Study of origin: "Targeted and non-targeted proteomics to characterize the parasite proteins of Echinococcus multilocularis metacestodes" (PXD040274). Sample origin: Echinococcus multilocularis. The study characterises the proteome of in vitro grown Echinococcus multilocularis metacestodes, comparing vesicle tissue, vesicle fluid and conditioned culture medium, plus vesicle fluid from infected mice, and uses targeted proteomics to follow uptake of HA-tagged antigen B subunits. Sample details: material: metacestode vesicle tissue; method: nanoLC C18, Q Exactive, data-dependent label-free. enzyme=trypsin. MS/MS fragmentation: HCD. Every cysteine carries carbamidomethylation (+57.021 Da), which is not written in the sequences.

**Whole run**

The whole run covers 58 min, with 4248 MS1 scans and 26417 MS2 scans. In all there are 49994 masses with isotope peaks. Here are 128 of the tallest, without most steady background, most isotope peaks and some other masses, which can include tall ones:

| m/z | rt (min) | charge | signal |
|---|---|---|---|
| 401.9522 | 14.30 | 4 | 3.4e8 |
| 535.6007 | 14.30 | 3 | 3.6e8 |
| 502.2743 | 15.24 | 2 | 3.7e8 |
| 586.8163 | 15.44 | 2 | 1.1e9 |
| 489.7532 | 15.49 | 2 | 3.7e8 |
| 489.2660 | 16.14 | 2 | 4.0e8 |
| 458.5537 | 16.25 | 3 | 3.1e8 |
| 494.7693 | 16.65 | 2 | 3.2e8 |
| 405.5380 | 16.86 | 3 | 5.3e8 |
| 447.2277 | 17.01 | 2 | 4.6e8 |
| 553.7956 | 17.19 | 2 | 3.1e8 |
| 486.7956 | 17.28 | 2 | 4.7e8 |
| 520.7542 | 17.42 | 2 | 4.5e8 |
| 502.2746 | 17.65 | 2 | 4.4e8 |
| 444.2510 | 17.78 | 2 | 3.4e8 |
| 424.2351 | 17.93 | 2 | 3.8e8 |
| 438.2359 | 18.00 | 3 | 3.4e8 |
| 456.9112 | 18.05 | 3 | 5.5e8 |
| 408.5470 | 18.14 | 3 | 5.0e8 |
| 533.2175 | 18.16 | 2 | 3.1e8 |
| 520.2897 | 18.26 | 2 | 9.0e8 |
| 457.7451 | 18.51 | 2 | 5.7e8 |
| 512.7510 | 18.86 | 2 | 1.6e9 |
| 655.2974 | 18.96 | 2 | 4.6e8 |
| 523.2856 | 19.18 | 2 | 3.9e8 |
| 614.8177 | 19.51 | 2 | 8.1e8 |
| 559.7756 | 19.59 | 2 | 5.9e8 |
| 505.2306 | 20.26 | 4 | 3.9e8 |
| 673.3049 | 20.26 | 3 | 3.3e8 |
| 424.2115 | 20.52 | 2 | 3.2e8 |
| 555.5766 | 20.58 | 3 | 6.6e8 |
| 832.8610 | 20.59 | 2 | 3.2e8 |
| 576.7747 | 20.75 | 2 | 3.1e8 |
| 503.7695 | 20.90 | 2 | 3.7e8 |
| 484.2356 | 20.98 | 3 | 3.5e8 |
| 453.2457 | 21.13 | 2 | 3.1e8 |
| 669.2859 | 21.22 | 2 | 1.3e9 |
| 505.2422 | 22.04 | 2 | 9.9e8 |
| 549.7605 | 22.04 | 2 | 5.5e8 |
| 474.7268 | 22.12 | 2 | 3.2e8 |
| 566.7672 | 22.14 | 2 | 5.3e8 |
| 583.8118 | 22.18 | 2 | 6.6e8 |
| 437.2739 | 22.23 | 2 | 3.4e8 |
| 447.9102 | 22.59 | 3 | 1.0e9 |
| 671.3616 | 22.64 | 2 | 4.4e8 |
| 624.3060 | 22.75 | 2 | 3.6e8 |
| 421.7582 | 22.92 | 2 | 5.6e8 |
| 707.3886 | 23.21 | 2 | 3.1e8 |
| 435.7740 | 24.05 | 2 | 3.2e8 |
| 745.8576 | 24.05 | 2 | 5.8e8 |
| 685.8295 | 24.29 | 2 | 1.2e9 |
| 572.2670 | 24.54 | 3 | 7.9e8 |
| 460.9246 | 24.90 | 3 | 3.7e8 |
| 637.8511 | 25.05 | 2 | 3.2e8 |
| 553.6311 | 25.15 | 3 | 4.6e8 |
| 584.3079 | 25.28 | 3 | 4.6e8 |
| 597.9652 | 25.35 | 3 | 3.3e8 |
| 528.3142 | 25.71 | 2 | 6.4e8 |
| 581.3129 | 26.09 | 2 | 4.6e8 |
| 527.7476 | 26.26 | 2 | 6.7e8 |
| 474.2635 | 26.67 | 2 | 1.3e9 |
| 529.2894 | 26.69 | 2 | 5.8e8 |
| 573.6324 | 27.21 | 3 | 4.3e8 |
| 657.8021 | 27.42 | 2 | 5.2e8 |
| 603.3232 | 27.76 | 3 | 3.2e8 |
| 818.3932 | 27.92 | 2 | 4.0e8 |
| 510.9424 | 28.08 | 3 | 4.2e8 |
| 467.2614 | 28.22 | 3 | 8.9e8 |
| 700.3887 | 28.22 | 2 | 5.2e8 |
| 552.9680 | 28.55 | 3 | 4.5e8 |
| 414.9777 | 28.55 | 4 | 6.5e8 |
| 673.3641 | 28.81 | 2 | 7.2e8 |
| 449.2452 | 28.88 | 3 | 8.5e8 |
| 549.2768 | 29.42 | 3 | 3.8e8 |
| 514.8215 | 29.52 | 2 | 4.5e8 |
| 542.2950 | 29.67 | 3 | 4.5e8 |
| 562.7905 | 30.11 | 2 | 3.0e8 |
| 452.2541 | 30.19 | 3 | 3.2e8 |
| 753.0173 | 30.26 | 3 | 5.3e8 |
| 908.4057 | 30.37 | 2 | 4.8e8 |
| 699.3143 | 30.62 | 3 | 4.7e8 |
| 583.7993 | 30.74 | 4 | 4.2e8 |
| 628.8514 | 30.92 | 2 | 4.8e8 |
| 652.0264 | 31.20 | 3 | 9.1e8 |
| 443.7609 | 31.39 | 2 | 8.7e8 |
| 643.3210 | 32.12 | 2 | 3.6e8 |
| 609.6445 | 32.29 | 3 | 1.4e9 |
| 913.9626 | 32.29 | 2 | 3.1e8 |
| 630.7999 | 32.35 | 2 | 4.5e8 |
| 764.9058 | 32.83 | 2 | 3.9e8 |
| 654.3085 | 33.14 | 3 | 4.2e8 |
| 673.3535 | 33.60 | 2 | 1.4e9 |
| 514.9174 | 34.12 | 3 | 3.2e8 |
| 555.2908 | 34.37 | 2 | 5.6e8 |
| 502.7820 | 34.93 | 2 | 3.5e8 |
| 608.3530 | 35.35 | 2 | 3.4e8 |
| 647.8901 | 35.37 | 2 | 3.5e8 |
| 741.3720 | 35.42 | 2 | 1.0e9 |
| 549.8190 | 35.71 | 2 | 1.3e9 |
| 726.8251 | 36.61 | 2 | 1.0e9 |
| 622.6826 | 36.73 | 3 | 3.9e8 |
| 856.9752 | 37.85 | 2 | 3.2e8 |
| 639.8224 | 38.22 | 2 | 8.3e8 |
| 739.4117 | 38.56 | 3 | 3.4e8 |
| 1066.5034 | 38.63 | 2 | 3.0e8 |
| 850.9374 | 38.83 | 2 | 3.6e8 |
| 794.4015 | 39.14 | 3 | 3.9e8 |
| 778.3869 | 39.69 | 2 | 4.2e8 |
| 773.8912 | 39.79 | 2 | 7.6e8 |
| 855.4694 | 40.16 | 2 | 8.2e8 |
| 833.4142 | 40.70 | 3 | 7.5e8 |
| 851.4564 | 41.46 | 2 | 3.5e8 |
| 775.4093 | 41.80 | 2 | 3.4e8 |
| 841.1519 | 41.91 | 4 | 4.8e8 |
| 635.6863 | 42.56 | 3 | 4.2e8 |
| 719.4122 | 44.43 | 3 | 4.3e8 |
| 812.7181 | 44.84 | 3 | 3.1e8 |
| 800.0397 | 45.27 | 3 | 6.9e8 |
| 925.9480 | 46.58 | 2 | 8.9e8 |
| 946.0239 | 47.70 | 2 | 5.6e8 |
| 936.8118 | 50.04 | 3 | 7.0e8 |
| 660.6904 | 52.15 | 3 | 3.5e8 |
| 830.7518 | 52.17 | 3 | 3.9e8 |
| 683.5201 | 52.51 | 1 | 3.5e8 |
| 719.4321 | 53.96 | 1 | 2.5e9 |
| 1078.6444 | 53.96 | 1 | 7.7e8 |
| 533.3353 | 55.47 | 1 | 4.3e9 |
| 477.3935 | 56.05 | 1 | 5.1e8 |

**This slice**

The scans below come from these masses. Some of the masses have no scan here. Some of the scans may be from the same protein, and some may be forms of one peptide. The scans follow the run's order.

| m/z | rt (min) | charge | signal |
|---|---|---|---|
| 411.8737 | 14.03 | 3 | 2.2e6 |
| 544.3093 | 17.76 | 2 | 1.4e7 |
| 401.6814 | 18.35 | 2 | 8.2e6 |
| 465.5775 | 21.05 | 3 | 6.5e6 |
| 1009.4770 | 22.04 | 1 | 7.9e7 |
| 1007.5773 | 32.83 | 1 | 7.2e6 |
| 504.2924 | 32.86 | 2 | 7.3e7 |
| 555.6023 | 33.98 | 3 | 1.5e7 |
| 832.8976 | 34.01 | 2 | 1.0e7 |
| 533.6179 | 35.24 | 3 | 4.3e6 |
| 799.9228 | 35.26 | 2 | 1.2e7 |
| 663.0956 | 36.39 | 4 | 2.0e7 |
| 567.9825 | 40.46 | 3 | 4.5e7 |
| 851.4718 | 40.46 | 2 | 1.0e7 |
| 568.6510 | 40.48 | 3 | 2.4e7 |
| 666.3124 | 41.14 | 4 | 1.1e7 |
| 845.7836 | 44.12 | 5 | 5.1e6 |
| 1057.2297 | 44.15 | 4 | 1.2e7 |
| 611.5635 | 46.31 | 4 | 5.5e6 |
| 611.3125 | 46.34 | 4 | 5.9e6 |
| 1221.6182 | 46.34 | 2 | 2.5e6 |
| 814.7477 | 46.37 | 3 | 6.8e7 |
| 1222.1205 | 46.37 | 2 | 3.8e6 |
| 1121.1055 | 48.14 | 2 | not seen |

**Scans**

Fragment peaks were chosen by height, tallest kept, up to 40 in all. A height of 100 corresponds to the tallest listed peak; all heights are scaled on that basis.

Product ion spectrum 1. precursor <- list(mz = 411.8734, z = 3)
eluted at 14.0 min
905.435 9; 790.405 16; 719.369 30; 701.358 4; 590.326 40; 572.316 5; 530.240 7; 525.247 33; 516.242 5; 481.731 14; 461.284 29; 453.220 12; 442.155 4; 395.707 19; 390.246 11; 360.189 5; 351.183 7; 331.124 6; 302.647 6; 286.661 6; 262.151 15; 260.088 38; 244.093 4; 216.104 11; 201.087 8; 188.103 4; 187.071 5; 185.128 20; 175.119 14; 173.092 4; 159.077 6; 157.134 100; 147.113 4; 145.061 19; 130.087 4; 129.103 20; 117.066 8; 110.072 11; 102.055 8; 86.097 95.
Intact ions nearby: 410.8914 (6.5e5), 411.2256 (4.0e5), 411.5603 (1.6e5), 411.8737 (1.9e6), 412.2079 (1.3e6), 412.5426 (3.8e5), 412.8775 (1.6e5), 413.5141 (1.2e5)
What each peak is: 175.119 y1+ | 262.151 y2+ | 390.246 y3+ | 461.284 y4+ | 590.326 y5+ | 719.369 y6+ | 360.189 y6++ | 790.405 y7+ | 395.707 y7++ | 905.435 y8+ | 453.220 y8++ | 481.731 y9++ | 525.247 y10++ | 185.128 b2+ | 572.316 y5-H2O+ | 286.661 y5-H2O++ | 701.358 y6-H2O+ | 351.183 y6-H2O++ | 516.242 y10-H2O++ | 157.134 a2+ | 117.066 internal-SG-CO | 145.061 internal-SG | 159.077 internal-DA-CO | 173.092 internal-AE-CO | 187.071 internal-DA | 201.087 internal-AE | 244.093 internal-GDA | 260.088 internal-SGD | 331.124 internal-SGDA | 86.097 L/I immonium | 102.055 E immonium
Peptide: ALSGDAEEAKSR
Conf.: high, 99%

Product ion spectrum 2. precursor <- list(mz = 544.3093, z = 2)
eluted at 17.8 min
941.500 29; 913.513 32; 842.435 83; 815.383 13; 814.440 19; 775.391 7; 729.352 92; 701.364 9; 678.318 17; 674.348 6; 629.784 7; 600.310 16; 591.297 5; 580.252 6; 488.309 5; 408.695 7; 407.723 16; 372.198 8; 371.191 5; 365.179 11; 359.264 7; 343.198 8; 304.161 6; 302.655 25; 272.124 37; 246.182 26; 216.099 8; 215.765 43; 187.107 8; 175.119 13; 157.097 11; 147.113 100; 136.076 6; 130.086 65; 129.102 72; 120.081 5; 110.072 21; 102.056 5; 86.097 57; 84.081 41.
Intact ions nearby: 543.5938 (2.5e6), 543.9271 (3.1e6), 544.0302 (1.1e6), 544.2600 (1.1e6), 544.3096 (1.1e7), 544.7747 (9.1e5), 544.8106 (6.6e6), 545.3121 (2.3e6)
What each peak is: 147.113 y1+ | 246.182 y2+ | 359.264 y3+ | 488.309 y4+ | 216.099 b2+ | 372.198 b3+ | 600.310 b5+ | 729.352 b6+ | 365.179 b6++ | 842.435 b7+ | 941.500 b8+ | 129.102 y1-H2O+ | 130.086 y1-NH3+ | 814.440 a7+ | 913.513 a8+ | 84.081 K-NH3 immonium | 86.097 L/I immonium | 102.056 E immonium
Peptide: SQRVEELVK
Conf.: high, 99%

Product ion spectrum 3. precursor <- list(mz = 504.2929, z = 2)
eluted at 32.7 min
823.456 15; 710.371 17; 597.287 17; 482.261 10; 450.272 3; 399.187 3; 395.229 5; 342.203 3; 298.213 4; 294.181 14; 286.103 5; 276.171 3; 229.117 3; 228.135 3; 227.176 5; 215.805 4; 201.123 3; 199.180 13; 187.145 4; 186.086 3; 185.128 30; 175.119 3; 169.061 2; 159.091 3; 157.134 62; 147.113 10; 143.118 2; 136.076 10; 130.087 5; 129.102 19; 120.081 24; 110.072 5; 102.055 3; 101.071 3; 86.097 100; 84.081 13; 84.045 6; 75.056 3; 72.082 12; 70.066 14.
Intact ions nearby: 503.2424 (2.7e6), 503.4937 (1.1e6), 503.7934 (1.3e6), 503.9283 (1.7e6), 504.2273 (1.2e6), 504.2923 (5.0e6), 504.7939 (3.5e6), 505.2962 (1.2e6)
What each peak is: 147.113 y1+ | 294.181 y2+ | 395.229 y3+ | 482.261 y4+ | 597.287 y5+ | 710.371 y6+ | 823.456 y7+ | 185.128 b2+ | 298.213 b3+ | 129.102 y1-H2O+ | 130.087 y1-NH3+ | 276.171 y2-H2O+ | 157.134 a2+ | 199.180 internal-LL-CO | 201.123 internal-LD-CO | 227.176 internal-LL | 229.117 internal-LD | 342.203 internal-LLD | 84.081 K-NH3 immonium | 86.097 L/I immonium | 120.081 F immonium
Peptide: ALLLDSTFK
Conf.: high, 99%

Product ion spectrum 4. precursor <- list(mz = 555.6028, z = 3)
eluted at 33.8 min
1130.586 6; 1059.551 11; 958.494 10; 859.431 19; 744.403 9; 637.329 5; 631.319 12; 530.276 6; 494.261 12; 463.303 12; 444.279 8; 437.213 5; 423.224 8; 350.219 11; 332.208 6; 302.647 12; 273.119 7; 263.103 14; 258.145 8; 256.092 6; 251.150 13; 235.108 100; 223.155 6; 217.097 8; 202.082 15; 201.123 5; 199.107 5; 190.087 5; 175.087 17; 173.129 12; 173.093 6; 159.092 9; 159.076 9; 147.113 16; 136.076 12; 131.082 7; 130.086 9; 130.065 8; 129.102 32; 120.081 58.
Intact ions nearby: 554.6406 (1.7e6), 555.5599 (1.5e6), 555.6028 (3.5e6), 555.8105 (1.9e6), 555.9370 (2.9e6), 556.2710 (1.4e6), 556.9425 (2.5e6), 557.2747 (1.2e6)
What each peak is: 147.113 y1+ | 423.224 y3+ | 494.261 y4+ | 631.319 y5+ | 744.403 y6+ | 859.431 y7+ | 958.494 y8+ | 1059.551 y9+ | 530.276 y9++ | 1130.586 y10+ | 263.103 b2+ | 129.102 y1-H2O+ | 130.086 y1-NH3+ | 258.145 y2-H2O+ | 235.108 a2+ | 131.082 internal-SA-CO | 159.076 internal-SA | 173.093 internal-AT | 173.129 internal-TV-CO | 201.123 internal-TV | 202.082 internal-NS | 223.155 internal-LH-CO | 251.150 internal-LH | 273.119 internal-NSA | 437.213 internal-DLHA | 120.081 F immonium
Peptide: DFNSAATVDLHAFEK
Conf.: high, 99%

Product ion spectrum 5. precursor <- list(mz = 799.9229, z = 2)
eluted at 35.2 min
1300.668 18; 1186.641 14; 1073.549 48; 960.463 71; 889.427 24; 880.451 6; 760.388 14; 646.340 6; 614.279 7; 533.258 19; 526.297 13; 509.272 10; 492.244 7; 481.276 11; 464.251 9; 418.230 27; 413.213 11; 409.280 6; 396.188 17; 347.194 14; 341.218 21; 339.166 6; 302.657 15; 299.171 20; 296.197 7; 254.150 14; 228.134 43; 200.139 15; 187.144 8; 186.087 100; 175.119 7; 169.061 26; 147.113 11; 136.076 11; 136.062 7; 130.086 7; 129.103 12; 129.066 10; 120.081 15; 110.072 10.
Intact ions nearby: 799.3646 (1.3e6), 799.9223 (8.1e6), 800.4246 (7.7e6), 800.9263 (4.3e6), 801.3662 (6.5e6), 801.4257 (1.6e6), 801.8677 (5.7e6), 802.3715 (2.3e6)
What each peak is: 147.113 y1+ | 347.194 y3+ | 418.230 y4+ | 533.258 y5+ | 646.340 y6+ | 760.388 y7+ | 889.427 y8+ | 960.463 y9+ | 1073.549 y10+ | 1186.641 y11+ | 1300.668 y12+ | 186.087 b2+ | 299.171 b3+ | 413.213 b4+ | 526.297 b5+ | 129.103 y1-H2O+ | 130.086 y1-NH3+ | 169.061 b2-NH3+ | 396.188 b4-NH3+ | 509.272 b5-NH3+ | 200.139 internal-IN-CO | 228.134 internal-IN | 341.218 internal-INL
Peptide: GQINLLAENLDAAEK
Conf.: high, 99%

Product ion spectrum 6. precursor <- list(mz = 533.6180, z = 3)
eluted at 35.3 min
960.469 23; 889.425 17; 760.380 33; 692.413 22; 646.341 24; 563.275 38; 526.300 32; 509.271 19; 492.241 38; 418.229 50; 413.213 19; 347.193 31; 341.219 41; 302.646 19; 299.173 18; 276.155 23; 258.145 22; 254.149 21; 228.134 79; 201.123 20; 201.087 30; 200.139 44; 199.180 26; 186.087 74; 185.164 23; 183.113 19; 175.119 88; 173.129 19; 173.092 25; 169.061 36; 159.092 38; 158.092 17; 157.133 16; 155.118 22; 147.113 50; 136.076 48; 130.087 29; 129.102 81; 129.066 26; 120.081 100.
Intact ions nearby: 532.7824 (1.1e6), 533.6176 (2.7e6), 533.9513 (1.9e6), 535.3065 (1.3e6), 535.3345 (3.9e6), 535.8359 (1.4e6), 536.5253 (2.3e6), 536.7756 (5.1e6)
Same neutral mass as scan 5, at another charge and at about the same time. Recurring here: that scan's b5+, y1+, y3+, y4+, y6+, y7+, y8+ and y9+.
What each peak is: 147.113 y1+ | 276.155 y2+ | 347.193 y3+ | 418.229 y4+ | 646.341 y6+ | 760.380 y7+ | 889.425 y8+ | 960.469 y9+ | 186.087 b2+ | 299.173 b3+ | 413.213 b4+ | 526.300 b5+ | 129.102 y1-H2O+ | 130.087 y1-NH3+ | 258.145 y2-H2O+ | 169.061 b2-NH3+ | 509.271 b5-NH3+ | 692.413 b7-H2O+ | 158.092 a2+ | 341.219 internal-INL
Peptide: GQINLLAENLDAAEK
Conf.: high, 99%

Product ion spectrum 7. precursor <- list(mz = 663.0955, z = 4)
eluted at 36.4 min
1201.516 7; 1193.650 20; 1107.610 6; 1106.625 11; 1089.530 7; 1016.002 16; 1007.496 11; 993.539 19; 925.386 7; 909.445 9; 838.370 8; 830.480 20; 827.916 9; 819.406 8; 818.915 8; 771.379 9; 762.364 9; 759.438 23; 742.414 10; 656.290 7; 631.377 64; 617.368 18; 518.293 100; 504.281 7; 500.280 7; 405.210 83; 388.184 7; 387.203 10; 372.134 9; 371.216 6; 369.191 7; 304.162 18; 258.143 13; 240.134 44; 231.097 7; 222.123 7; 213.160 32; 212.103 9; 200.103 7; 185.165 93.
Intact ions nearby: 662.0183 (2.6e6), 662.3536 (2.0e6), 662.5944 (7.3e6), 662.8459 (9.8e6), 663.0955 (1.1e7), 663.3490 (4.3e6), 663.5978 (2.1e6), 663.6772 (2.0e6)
What each peak is: 304.162 y2+ | 405.210 y3+ | 518.293 y4+ | 631.377 y5+ | 759.438 y6+ | 830.480 y7+ | 993.539 y8+ | 1106.625 y9+ | 1193.650 y10+ | 1016.002 y17++ | 1089.530 y18++ | 213.160 b2+ | 617.368 b5+ | 771.379 b13++ | 827.916 b14++ | 909.445 b15++ | 387.203 y3-H2O+ | 388.184 y3-NH3+ | 500.280 y4-H2O+ | 742.414 y6-NH3+ | 371.216 y6-H2O++ | 1007.496 y17-NH3++ | 762.364 b13-H2O++ | 818.915 b14-H2O++ | 819.406 b14-NH3++ | 185.165 a2+ | 200.103 internal-AQ | 212.103 internal-PN | 231.097 internal-ET | 240.134 internal-EK-H2O | 258.143 internal-EK | 372.134 internal-PNC | 504.281 internal-VEKF
Peptide: LVEKFPNCVETHSLYAQILTER isolated at M+2
Conf.: high, 99%

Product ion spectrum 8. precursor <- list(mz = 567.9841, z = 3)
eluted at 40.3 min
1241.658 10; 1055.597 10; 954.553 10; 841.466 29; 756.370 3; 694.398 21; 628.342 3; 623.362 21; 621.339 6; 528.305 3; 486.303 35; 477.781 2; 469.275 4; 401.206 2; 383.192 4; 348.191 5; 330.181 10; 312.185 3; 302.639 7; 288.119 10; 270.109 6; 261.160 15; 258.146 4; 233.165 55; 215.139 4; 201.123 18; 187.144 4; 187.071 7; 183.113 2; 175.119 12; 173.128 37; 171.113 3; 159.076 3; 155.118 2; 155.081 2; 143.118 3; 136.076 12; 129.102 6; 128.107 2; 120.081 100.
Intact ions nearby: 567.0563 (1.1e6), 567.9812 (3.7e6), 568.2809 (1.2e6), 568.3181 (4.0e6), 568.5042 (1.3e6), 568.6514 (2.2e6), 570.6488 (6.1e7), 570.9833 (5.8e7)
What each peak is: 175.119 y1+ | 486.303 y4+ | 623.362 y5+ | 312.185 y5++ | 694.398 y6+ | 841.466 y7+ | 954.553 y8+ | 477.781 y8++ | 1055.597 y9+ | 528.305 y9++ | 1241.658 y11+ | 621.339 y11++ | 261.160 b2+ | 348.191 b3+ | 469.275 y4-NH3+ | 330.181 b3-H2O+ | 233.165 a2+ | 143.118 internal-IG-CO | 159.076 internal-GE-CO | 171.113 internal-IG | 173.128 internal-LS-CO | 183.113 internal-LS-H2O | 187.071 internal-GE | 187.144 internal-TL-CO | 201.123 internal-LS | 215.139 internal-TL | 258.146 internal-SIG | 270.109 internal-GET-H2O | 288.119 internal-GET | 401.206 internal-IGET | 120.081 F immonium
Peptide: FLSIGETLFAHPTIR
Conf.: high, 99%

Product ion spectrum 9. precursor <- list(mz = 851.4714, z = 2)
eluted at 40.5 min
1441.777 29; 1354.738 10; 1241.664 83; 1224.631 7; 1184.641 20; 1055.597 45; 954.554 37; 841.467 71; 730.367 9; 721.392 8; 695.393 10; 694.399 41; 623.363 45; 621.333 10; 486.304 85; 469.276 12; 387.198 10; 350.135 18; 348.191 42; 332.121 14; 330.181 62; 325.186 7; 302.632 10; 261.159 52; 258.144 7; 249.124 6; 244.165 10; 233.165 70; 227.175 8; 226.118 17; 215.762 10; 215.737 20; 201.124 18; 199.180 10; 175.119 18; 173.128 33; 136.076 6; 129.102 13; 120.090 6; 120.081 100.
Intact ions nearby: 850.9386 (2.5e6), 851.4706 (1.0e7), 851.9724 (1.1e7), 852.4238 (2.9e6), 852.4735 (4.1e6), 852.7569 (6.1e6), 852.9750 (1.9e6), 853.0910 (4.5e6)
The same neutral mass as scan 8, in a different charge state and at about the same time. Shared peaks include scan 8's y4+, y5+, y6+, y7+, y8+, y9+, y11+ and y11++.
What each peak is: 175.119 y1+ | 486.304 y4+ | 623.363 y5+ | 694.399 y6+ | 841.467 y7+ | 954.554 y8+ | 1055.597 y9+ | 1184.641 y10+ | 1241.664 y11+ | 621.333 y11++ | 1354.738 y12+ | 1441.777 y13+ | 721.392 y13++ | 261.159 b2+ | 348.191 b3+ | 469.276 y4-NH3+ | 1224.631 y11-NH3+ | 330.181 b3-H2O+ | 233.165 a2+ | 173.128 internal-LS-CO | 201.124 internal-LS | 258.144 internal-SIG | 120.081 F immonium
Peptide: FLSIGETLFAHPTIR
Conf.: high, 99%

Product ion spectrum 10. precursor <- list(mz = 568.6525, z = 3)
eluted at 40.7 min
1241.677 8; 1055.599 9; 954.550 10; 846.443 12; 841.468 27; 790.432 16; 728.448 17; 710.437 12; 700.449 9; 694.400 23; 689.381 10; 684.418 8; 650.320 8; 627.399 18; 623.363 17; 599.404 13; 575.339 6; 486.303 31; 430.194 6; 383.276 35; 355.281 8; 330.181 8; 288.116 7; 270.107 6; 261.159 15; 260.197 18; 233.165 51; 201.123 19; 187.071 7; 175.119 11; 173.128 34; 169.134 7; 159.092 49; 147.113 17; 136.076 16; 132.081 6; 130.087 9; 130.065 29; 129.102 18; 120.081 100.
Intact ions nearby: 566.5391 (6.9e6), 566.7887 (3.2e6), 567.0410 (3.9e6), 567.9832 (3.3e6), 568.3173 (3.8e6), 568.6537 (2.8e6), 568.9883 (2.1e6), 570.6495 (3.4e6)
What each peak is: 175.119 y1+ | 486.303 y4+ | 623.363 y5+ | 694.400 y6+ | 841.468 y7+ | 954.550 y8+ | 1055.599 y9+ | 261.159 b2+ | 330.181 b3-H2O+ | 233.165 a2+ | 173.128 internal-LS-CO | 187.071 internal-GE | 201.123 internal-LS | 120.081 F immonium
Peptide: FLSIGETLFAHPTIR isolated at M+2
Conf.: high, 99%

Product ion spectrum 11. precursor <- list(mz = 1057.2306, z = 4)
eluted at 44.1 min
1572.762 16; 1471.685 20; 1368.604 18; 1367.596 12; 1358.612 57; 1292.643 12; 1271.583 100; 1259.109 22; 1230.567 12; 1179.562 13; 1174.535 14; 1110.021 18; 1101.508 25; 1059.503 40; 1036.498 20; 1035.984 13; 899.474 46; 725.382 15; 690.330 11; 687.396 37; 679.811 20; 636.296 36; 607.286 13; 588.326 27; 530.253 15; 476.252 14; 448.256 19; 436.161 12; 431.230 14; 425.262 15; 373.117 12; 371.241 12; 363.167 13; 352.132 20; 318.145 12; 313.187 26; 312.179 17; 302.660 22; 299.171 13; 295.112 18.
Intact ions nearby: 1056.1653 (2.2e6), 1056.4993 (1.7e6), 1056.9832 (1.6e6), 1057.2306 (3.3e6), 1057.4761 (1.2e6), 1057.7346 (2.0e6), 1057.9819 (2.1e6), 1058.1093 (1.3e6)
What each peak is: 312.179 y2+ | 425.262 y3+ | 588.326 y4+ | 687.396 y5+ | 899.474 y7+ | 1059.503 y8+ | 530.253 y8++ | 1174.535 y9+ | 1271.583 y10+ | 636.296 y10++ | 1358.612 y11+ | 679.811 y11++ | 1471.685 y12+ | 1572.762 y13+ | 313.187 b4+ | 476.252 b5+ | 607.286 b6+ | 1179.562 b11+ | 1292.643 b12+ | 690.330 b7-H2O+ | 1368.604 b24-H2O++ | 448.256 a5+ | 295.112 internal-YM | 373.117 internal-PDC
Peptide: AGALYMTIDKDLSGCMYCFQQAQTLSPDCPDVYLHR isolated at M+1
Conf.: fairly high, 85%

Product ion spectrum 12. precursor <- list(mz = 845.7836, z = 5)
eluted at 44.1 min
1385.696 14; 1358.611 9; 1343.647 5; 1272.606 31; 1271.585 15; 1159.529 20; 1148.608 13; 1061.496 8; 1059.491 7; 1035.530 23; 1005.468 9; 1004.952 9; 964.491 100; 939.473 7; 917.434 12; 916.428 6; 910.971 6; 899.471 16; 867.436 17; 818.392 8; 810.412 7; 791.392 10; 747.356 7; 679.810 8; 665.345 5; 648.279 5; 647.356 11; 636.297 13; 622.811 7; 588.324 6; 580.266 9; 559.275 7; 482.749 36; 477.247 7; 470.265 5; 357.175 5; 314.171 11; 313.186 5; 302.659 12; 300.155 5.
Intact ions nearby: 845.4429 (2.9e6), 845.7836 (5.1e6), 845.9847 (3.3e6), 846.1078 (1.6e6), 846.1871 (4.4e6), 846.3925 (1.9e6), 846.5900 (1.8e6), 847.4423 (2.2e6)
What each peak is: 588.324 y4+ | 899.471 y7+ | 1059.491 y8+ | 1271.585 y10+ | 636.297 y10++ | 1358.611 y11+ | 679.810 y11++ | 313.186 b4+ | 1005.468 y17-H2O++
Peptide: AGALYMTIDKDLSGCMYCFQQAQTLSPDCPDVYLHR
Conf.: low, 60%

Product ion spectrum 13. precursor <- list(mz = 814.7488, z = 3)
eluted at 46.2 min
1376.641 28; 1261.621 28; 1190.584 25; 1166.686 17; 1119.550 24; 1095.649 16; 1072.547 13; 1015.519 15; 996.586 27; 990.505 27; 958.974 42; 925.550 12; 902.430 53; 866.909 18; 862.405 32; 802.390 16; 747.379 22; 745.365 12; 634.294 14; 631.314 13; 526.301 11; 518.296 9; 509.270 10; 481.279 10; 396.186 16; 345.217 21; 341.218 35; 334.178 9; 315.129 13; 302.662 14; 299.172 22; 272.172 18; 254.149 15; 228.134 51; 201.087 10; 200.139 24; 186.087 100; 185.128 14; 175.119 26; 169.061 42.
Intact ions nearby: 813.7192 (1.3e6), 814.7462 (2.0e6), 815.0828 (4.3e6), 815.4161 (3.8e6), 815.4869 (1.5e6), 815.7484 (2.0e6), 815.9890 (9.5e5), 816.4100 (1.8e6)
Relative to scan 6, this peptide measures about 843.39 Da heavier. The peaks in common include that scan's b2+, b3+ and b5+. Moved by the same mass: scan 6's y1+ to 990.505 (y8+ here), y2+ to 1119.550 (y9+ here), y3+ to 1190.584 (y10+ here), y4+ to 1261.621 (y11+ here).
What each peak is: 175.119 y1+ | 634.294 y5+ | 747.379 y6+ | 862.405 y7+ | 990.505 y8+ | 1119.550 y9+ | 1190.584 y10+ | 1261.621 y11+ | 631.314 y11++ | 1376.641 y12+ | 745.365 y13++ | 802.390 y14++ | 866.909 y15++ | 902.430 y16++ | 958.974 y17++ | 1015.519 y18++ | 1072.547 y19++ | 186.087 b2+ | 299.172 b3+ | 526.301 b5+ | 169.061 b2-NH3+ | 396.186 b4-NH3+ | 509.270 b5-NH3+ | 185.128 internal-LA | 200.139 internal-IN-CO | 201.087 internal-AE | 228.134 internal-IN | 315.129 internal-AEN | 341.218 internal-INL
Peptide: GQINLLAENLDAAEKDLCEAVR
Conf.: high, 99%

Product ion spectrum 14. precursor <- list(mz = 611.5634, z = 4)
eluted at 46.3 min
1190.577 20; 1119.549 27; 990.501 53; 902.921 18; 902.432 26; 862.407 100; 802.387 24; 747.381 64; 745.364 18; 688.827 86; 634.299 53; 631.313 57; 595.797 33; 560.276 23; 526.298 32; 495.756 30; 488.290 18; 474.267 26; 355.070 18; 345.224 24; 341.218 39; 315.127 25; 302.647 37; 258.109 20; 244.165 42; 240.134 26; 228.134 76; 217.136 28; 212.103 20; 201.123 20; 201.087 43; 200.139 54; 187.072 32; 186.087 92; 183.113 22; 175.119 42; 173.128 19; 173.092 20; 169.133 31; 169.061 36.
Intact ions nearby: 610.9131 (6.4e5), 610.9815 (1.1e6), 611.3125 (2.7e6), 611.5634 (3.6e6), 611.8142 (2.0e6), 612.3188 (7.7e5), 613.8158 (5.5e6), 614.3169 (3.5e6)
What each peak is: 175.119 y1+ | 345.224 y3+ | 474.267 y4+ | 634.299 y5+ | 747.381 y6+ | 862.407 y7+ | 990.501 y8+ | 495.756 y8++ | 1119.549 y9+ | 560.276 y9++ | 1190.577 y10+ | 595.797 y10++ | 631.313 y11++ | 688.827 y12++ | 745.364 y13++ | 802.387 y14++ | 902.432 y16++ | 186.087 b2+ | 526.298 b5+ | 169.061 b2-NH3+ | 173.092 internal-AE-CO | 187.072 internal-DA | 200.139 internal-IN-CO | 201.087 internal-AE | 228.134 internal-IN | 258.109 internal-DAA | 315.127 internal-AEN | 341.218 internal-INL
Peptide: GQINLLAENLDAAEKDLCEAVR isolated at M+1
Conf.: high, 99%

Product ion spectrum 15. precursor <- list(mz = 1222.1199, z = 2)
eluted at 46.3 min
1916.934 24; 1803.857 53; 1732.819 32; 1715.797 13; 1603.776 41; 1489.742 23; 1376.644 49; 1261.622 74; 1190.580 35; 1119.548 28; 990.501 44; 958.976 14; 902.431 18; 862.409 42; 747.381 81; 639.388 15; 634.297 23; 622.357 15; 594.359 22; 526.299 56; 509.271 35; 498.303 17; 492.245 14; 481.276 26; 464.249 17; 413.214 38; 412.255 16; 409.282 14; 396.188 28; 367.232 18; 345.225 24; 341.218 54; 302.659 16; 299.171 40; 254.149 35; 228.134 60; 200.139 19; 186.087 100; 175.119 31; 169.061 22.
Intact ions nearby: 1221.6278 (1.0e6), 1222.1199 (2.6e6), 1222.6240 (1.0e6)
What each peak is: 175.119 y1+ | 345.225 y3+ | 634.297 y5+ | 747.381 y6+ | 862.409 y7+ | 990.501 y8+ | 1119.548 y9+ | 1190.580 y10+ | 1261.622 y11+ | 1376.644 y12+ | 1489.742 y13+ | 1603.776 y14+ | 1732.819 y15+ | 1803.857 y16+ | 902.431 y16++ | 1916.934 y17+ | 958.976 y17++ | 186.087 b2+ | 299.171 b3+ | 413.214 b4+ | 526.299 b5+ | 639.388 b6+ | 1715.797 y15-NH3+ | 169.061 b2-NH3+ | 396.188 b4-NH3+ | 509.271 b5-NH3+ | 622.357 b6-NH3+ | 498.303 a5+ | 200.139 internal-IN-CO | 228.134 internal-IN | 341.218 internal-INL | 412.255 internal-NLLA
Peptide: GQINLLAENLDAAEKDLCEAVR isolated at M+1
Conf.: high, 99%

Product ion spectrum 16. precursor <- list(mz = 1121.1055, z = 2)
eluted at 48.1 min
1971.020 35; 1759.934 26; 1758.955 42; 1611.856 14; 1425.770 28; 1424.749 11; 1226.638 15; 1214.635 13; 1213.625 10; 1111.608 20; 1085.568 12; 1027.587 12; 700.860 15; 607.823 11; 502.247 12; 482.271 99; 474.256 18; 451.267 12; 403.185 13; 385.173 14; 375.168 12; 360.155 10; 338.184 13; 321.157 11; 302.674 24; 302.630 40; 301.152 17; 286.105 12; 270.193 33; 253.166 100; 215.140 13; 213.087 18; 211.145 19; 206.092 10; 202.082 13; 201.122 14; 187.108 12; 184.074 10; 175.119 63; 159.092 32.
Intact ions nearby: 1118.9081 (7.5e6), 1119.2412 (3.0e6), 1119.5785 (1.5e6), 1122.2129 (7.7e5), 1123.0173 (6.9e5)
What each peak is: 175.119 y1+ | 338.184 y2+ | 451.267 y3+ | 1226.638 y9+ | 1425.770 y11+ | 1611.856 y13+ | 1758.955 y14+ | 1971.020 y16+ | 270.193 b2+ | 482.271 b4+ | 1085.568 b10+ | 1214.635 b11+ | 607.823 b11++ | 700.860 b12++ | 321.157 y2-NH3+ | 253.166 b2-NH3+ | 1111.608 precursor-H2O++ | 187.108 internal-SV | 213.087 internal-PD | 360.155 internal-PDF | 159.092 W immonium
Peptide: LRPDFSVAQAQ[Deamidated]WLYLLYR isolated at M+1
Conf.: medium, 75%
Next best: LRPDFSVAQAQWLYLLYR isolated at M+2, very low, 15%

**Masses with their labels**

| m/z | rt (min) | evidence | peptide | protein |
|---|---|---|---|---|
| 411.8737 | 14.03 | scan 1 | ALSGDAEEAKSR | Mitochondrial import receptor subunit tom70 (A0A068YET1) |
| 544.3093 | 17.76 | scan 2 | SQRVEELVK | Mitochondrial import receptor subunit tom70 (A0A068YET1) |
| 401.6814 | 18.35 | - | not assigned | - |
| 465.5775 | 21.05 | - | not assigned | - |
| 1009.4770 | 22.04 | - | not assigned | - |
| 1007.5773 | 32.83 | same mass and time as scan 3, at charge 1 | ALLLDSTFK | Mitochondrial import receptor subunit tom70 (A0A068YET1) |
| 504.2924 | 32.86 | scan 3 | ALLLDSTFK | Mitochondrial import receptor subunit tom70 (A0A068YET1) |
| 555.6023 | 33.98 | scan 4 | DFNSAATVDLHAFEK | Mitochondrial import receptor subunit tom70 (A0A068YET1) |
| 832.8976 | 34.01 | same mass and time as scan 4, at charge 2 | DFNSAATVDLHAFEK | Mitochondrial import receptor subunit tom70 (A0A068YET1) |
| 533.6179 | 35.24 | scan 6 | GQINLLAENLDAAEK | Mitochondrial import receptor subunit tom70 (A0A068YET1) |
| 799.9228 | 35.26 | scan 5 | GQINLLAENLDAAEK | Mitochondrial import receptor subunit tom70 (A0A068YET1) |
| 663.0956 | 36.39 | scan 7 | LVEKFPNCVETHSLYAQILTER isolated at M+2 | Mitochondrial import receptor subunit tom70 (A0A068YET1) |
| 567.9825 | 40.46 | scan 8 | FLSIGETLFAHPTIR | Mitochondrial import receptor subunit tom70 (A0A068YET1) |
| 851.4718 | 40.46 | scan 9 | FLSIGETLFAHPTIR | Mitochondrial import receptor subunit tom70 (A0A068YET1) |
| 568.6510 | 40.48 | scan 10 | FLSIGETLFAHPTIR isolated at M+2 | Mitochondrial import receptor subunit tom70 (A0A068YET1) |
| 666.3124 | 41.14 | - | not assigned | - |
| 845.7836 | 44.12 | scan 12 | AGALYMTIDKDLSGCMYCFQQAQTLSPDCPDVYLHR (uncertain) | Mitochondrial import receptor subunit tom70 (A0A068YET1), if the peptide is right |
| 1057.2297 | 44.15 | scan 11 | AGALYMTIDKDLSGCMYCFQQAQTLSPDCPDVYLHR isolated at M+1 | Mitochondrial import receptor subunit tom70 (A0A068YET1) |
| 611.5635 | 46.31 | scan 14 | GQINLLAENLDAAEKDLCEAVR isolated at M+1 | Mitochondrial import receptor subunit tom70 (A0A068YET1) |
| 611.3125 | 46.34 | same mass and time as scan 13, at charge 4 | GQINLLAENLDAAEKDLCEAVR | Mitochondrial import receptor subunit tom70 (A0A068YET1) |
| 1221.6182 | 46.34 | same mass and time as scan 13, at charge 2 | GQINLLAENLDAAEKDLCEAVR | Mitochondrial import receptor subunit tom70 (A0A068YET1) |
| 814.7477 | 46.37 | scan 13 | GQINLLAENLDAAEKDLCEAVR | Mitochondrial import receptor subunit tom70 (A0A068YET1) |
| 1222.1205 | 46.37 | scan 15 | GQINLLAENLDAAEKDLCEAVR isolated at M+1 | Mitochondrial import receptor subunit tom70 (A0A068YET1) |
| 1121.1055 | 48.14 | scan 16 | LRPDFSVAQAQ[Deamidated]WLYLLYR isolated at M+1 (uncertain) | Mitochondrial import receptor subunit tom70 (A0A068YET1) |

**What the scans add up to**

- Scans 1, 2, 3, 4, 5, 6, 7, 8, 9, 10, 11, 13, 14, 15 and 16: 10 peptides of Mitochondrial import receptor subunit tom70 (EmuJ_001104500, A0A068YET1). These scans cover residues 288-302, 318-353, 360-435, 443-451 and 456-477 of its 618 residues. Scan 12 may belong here too.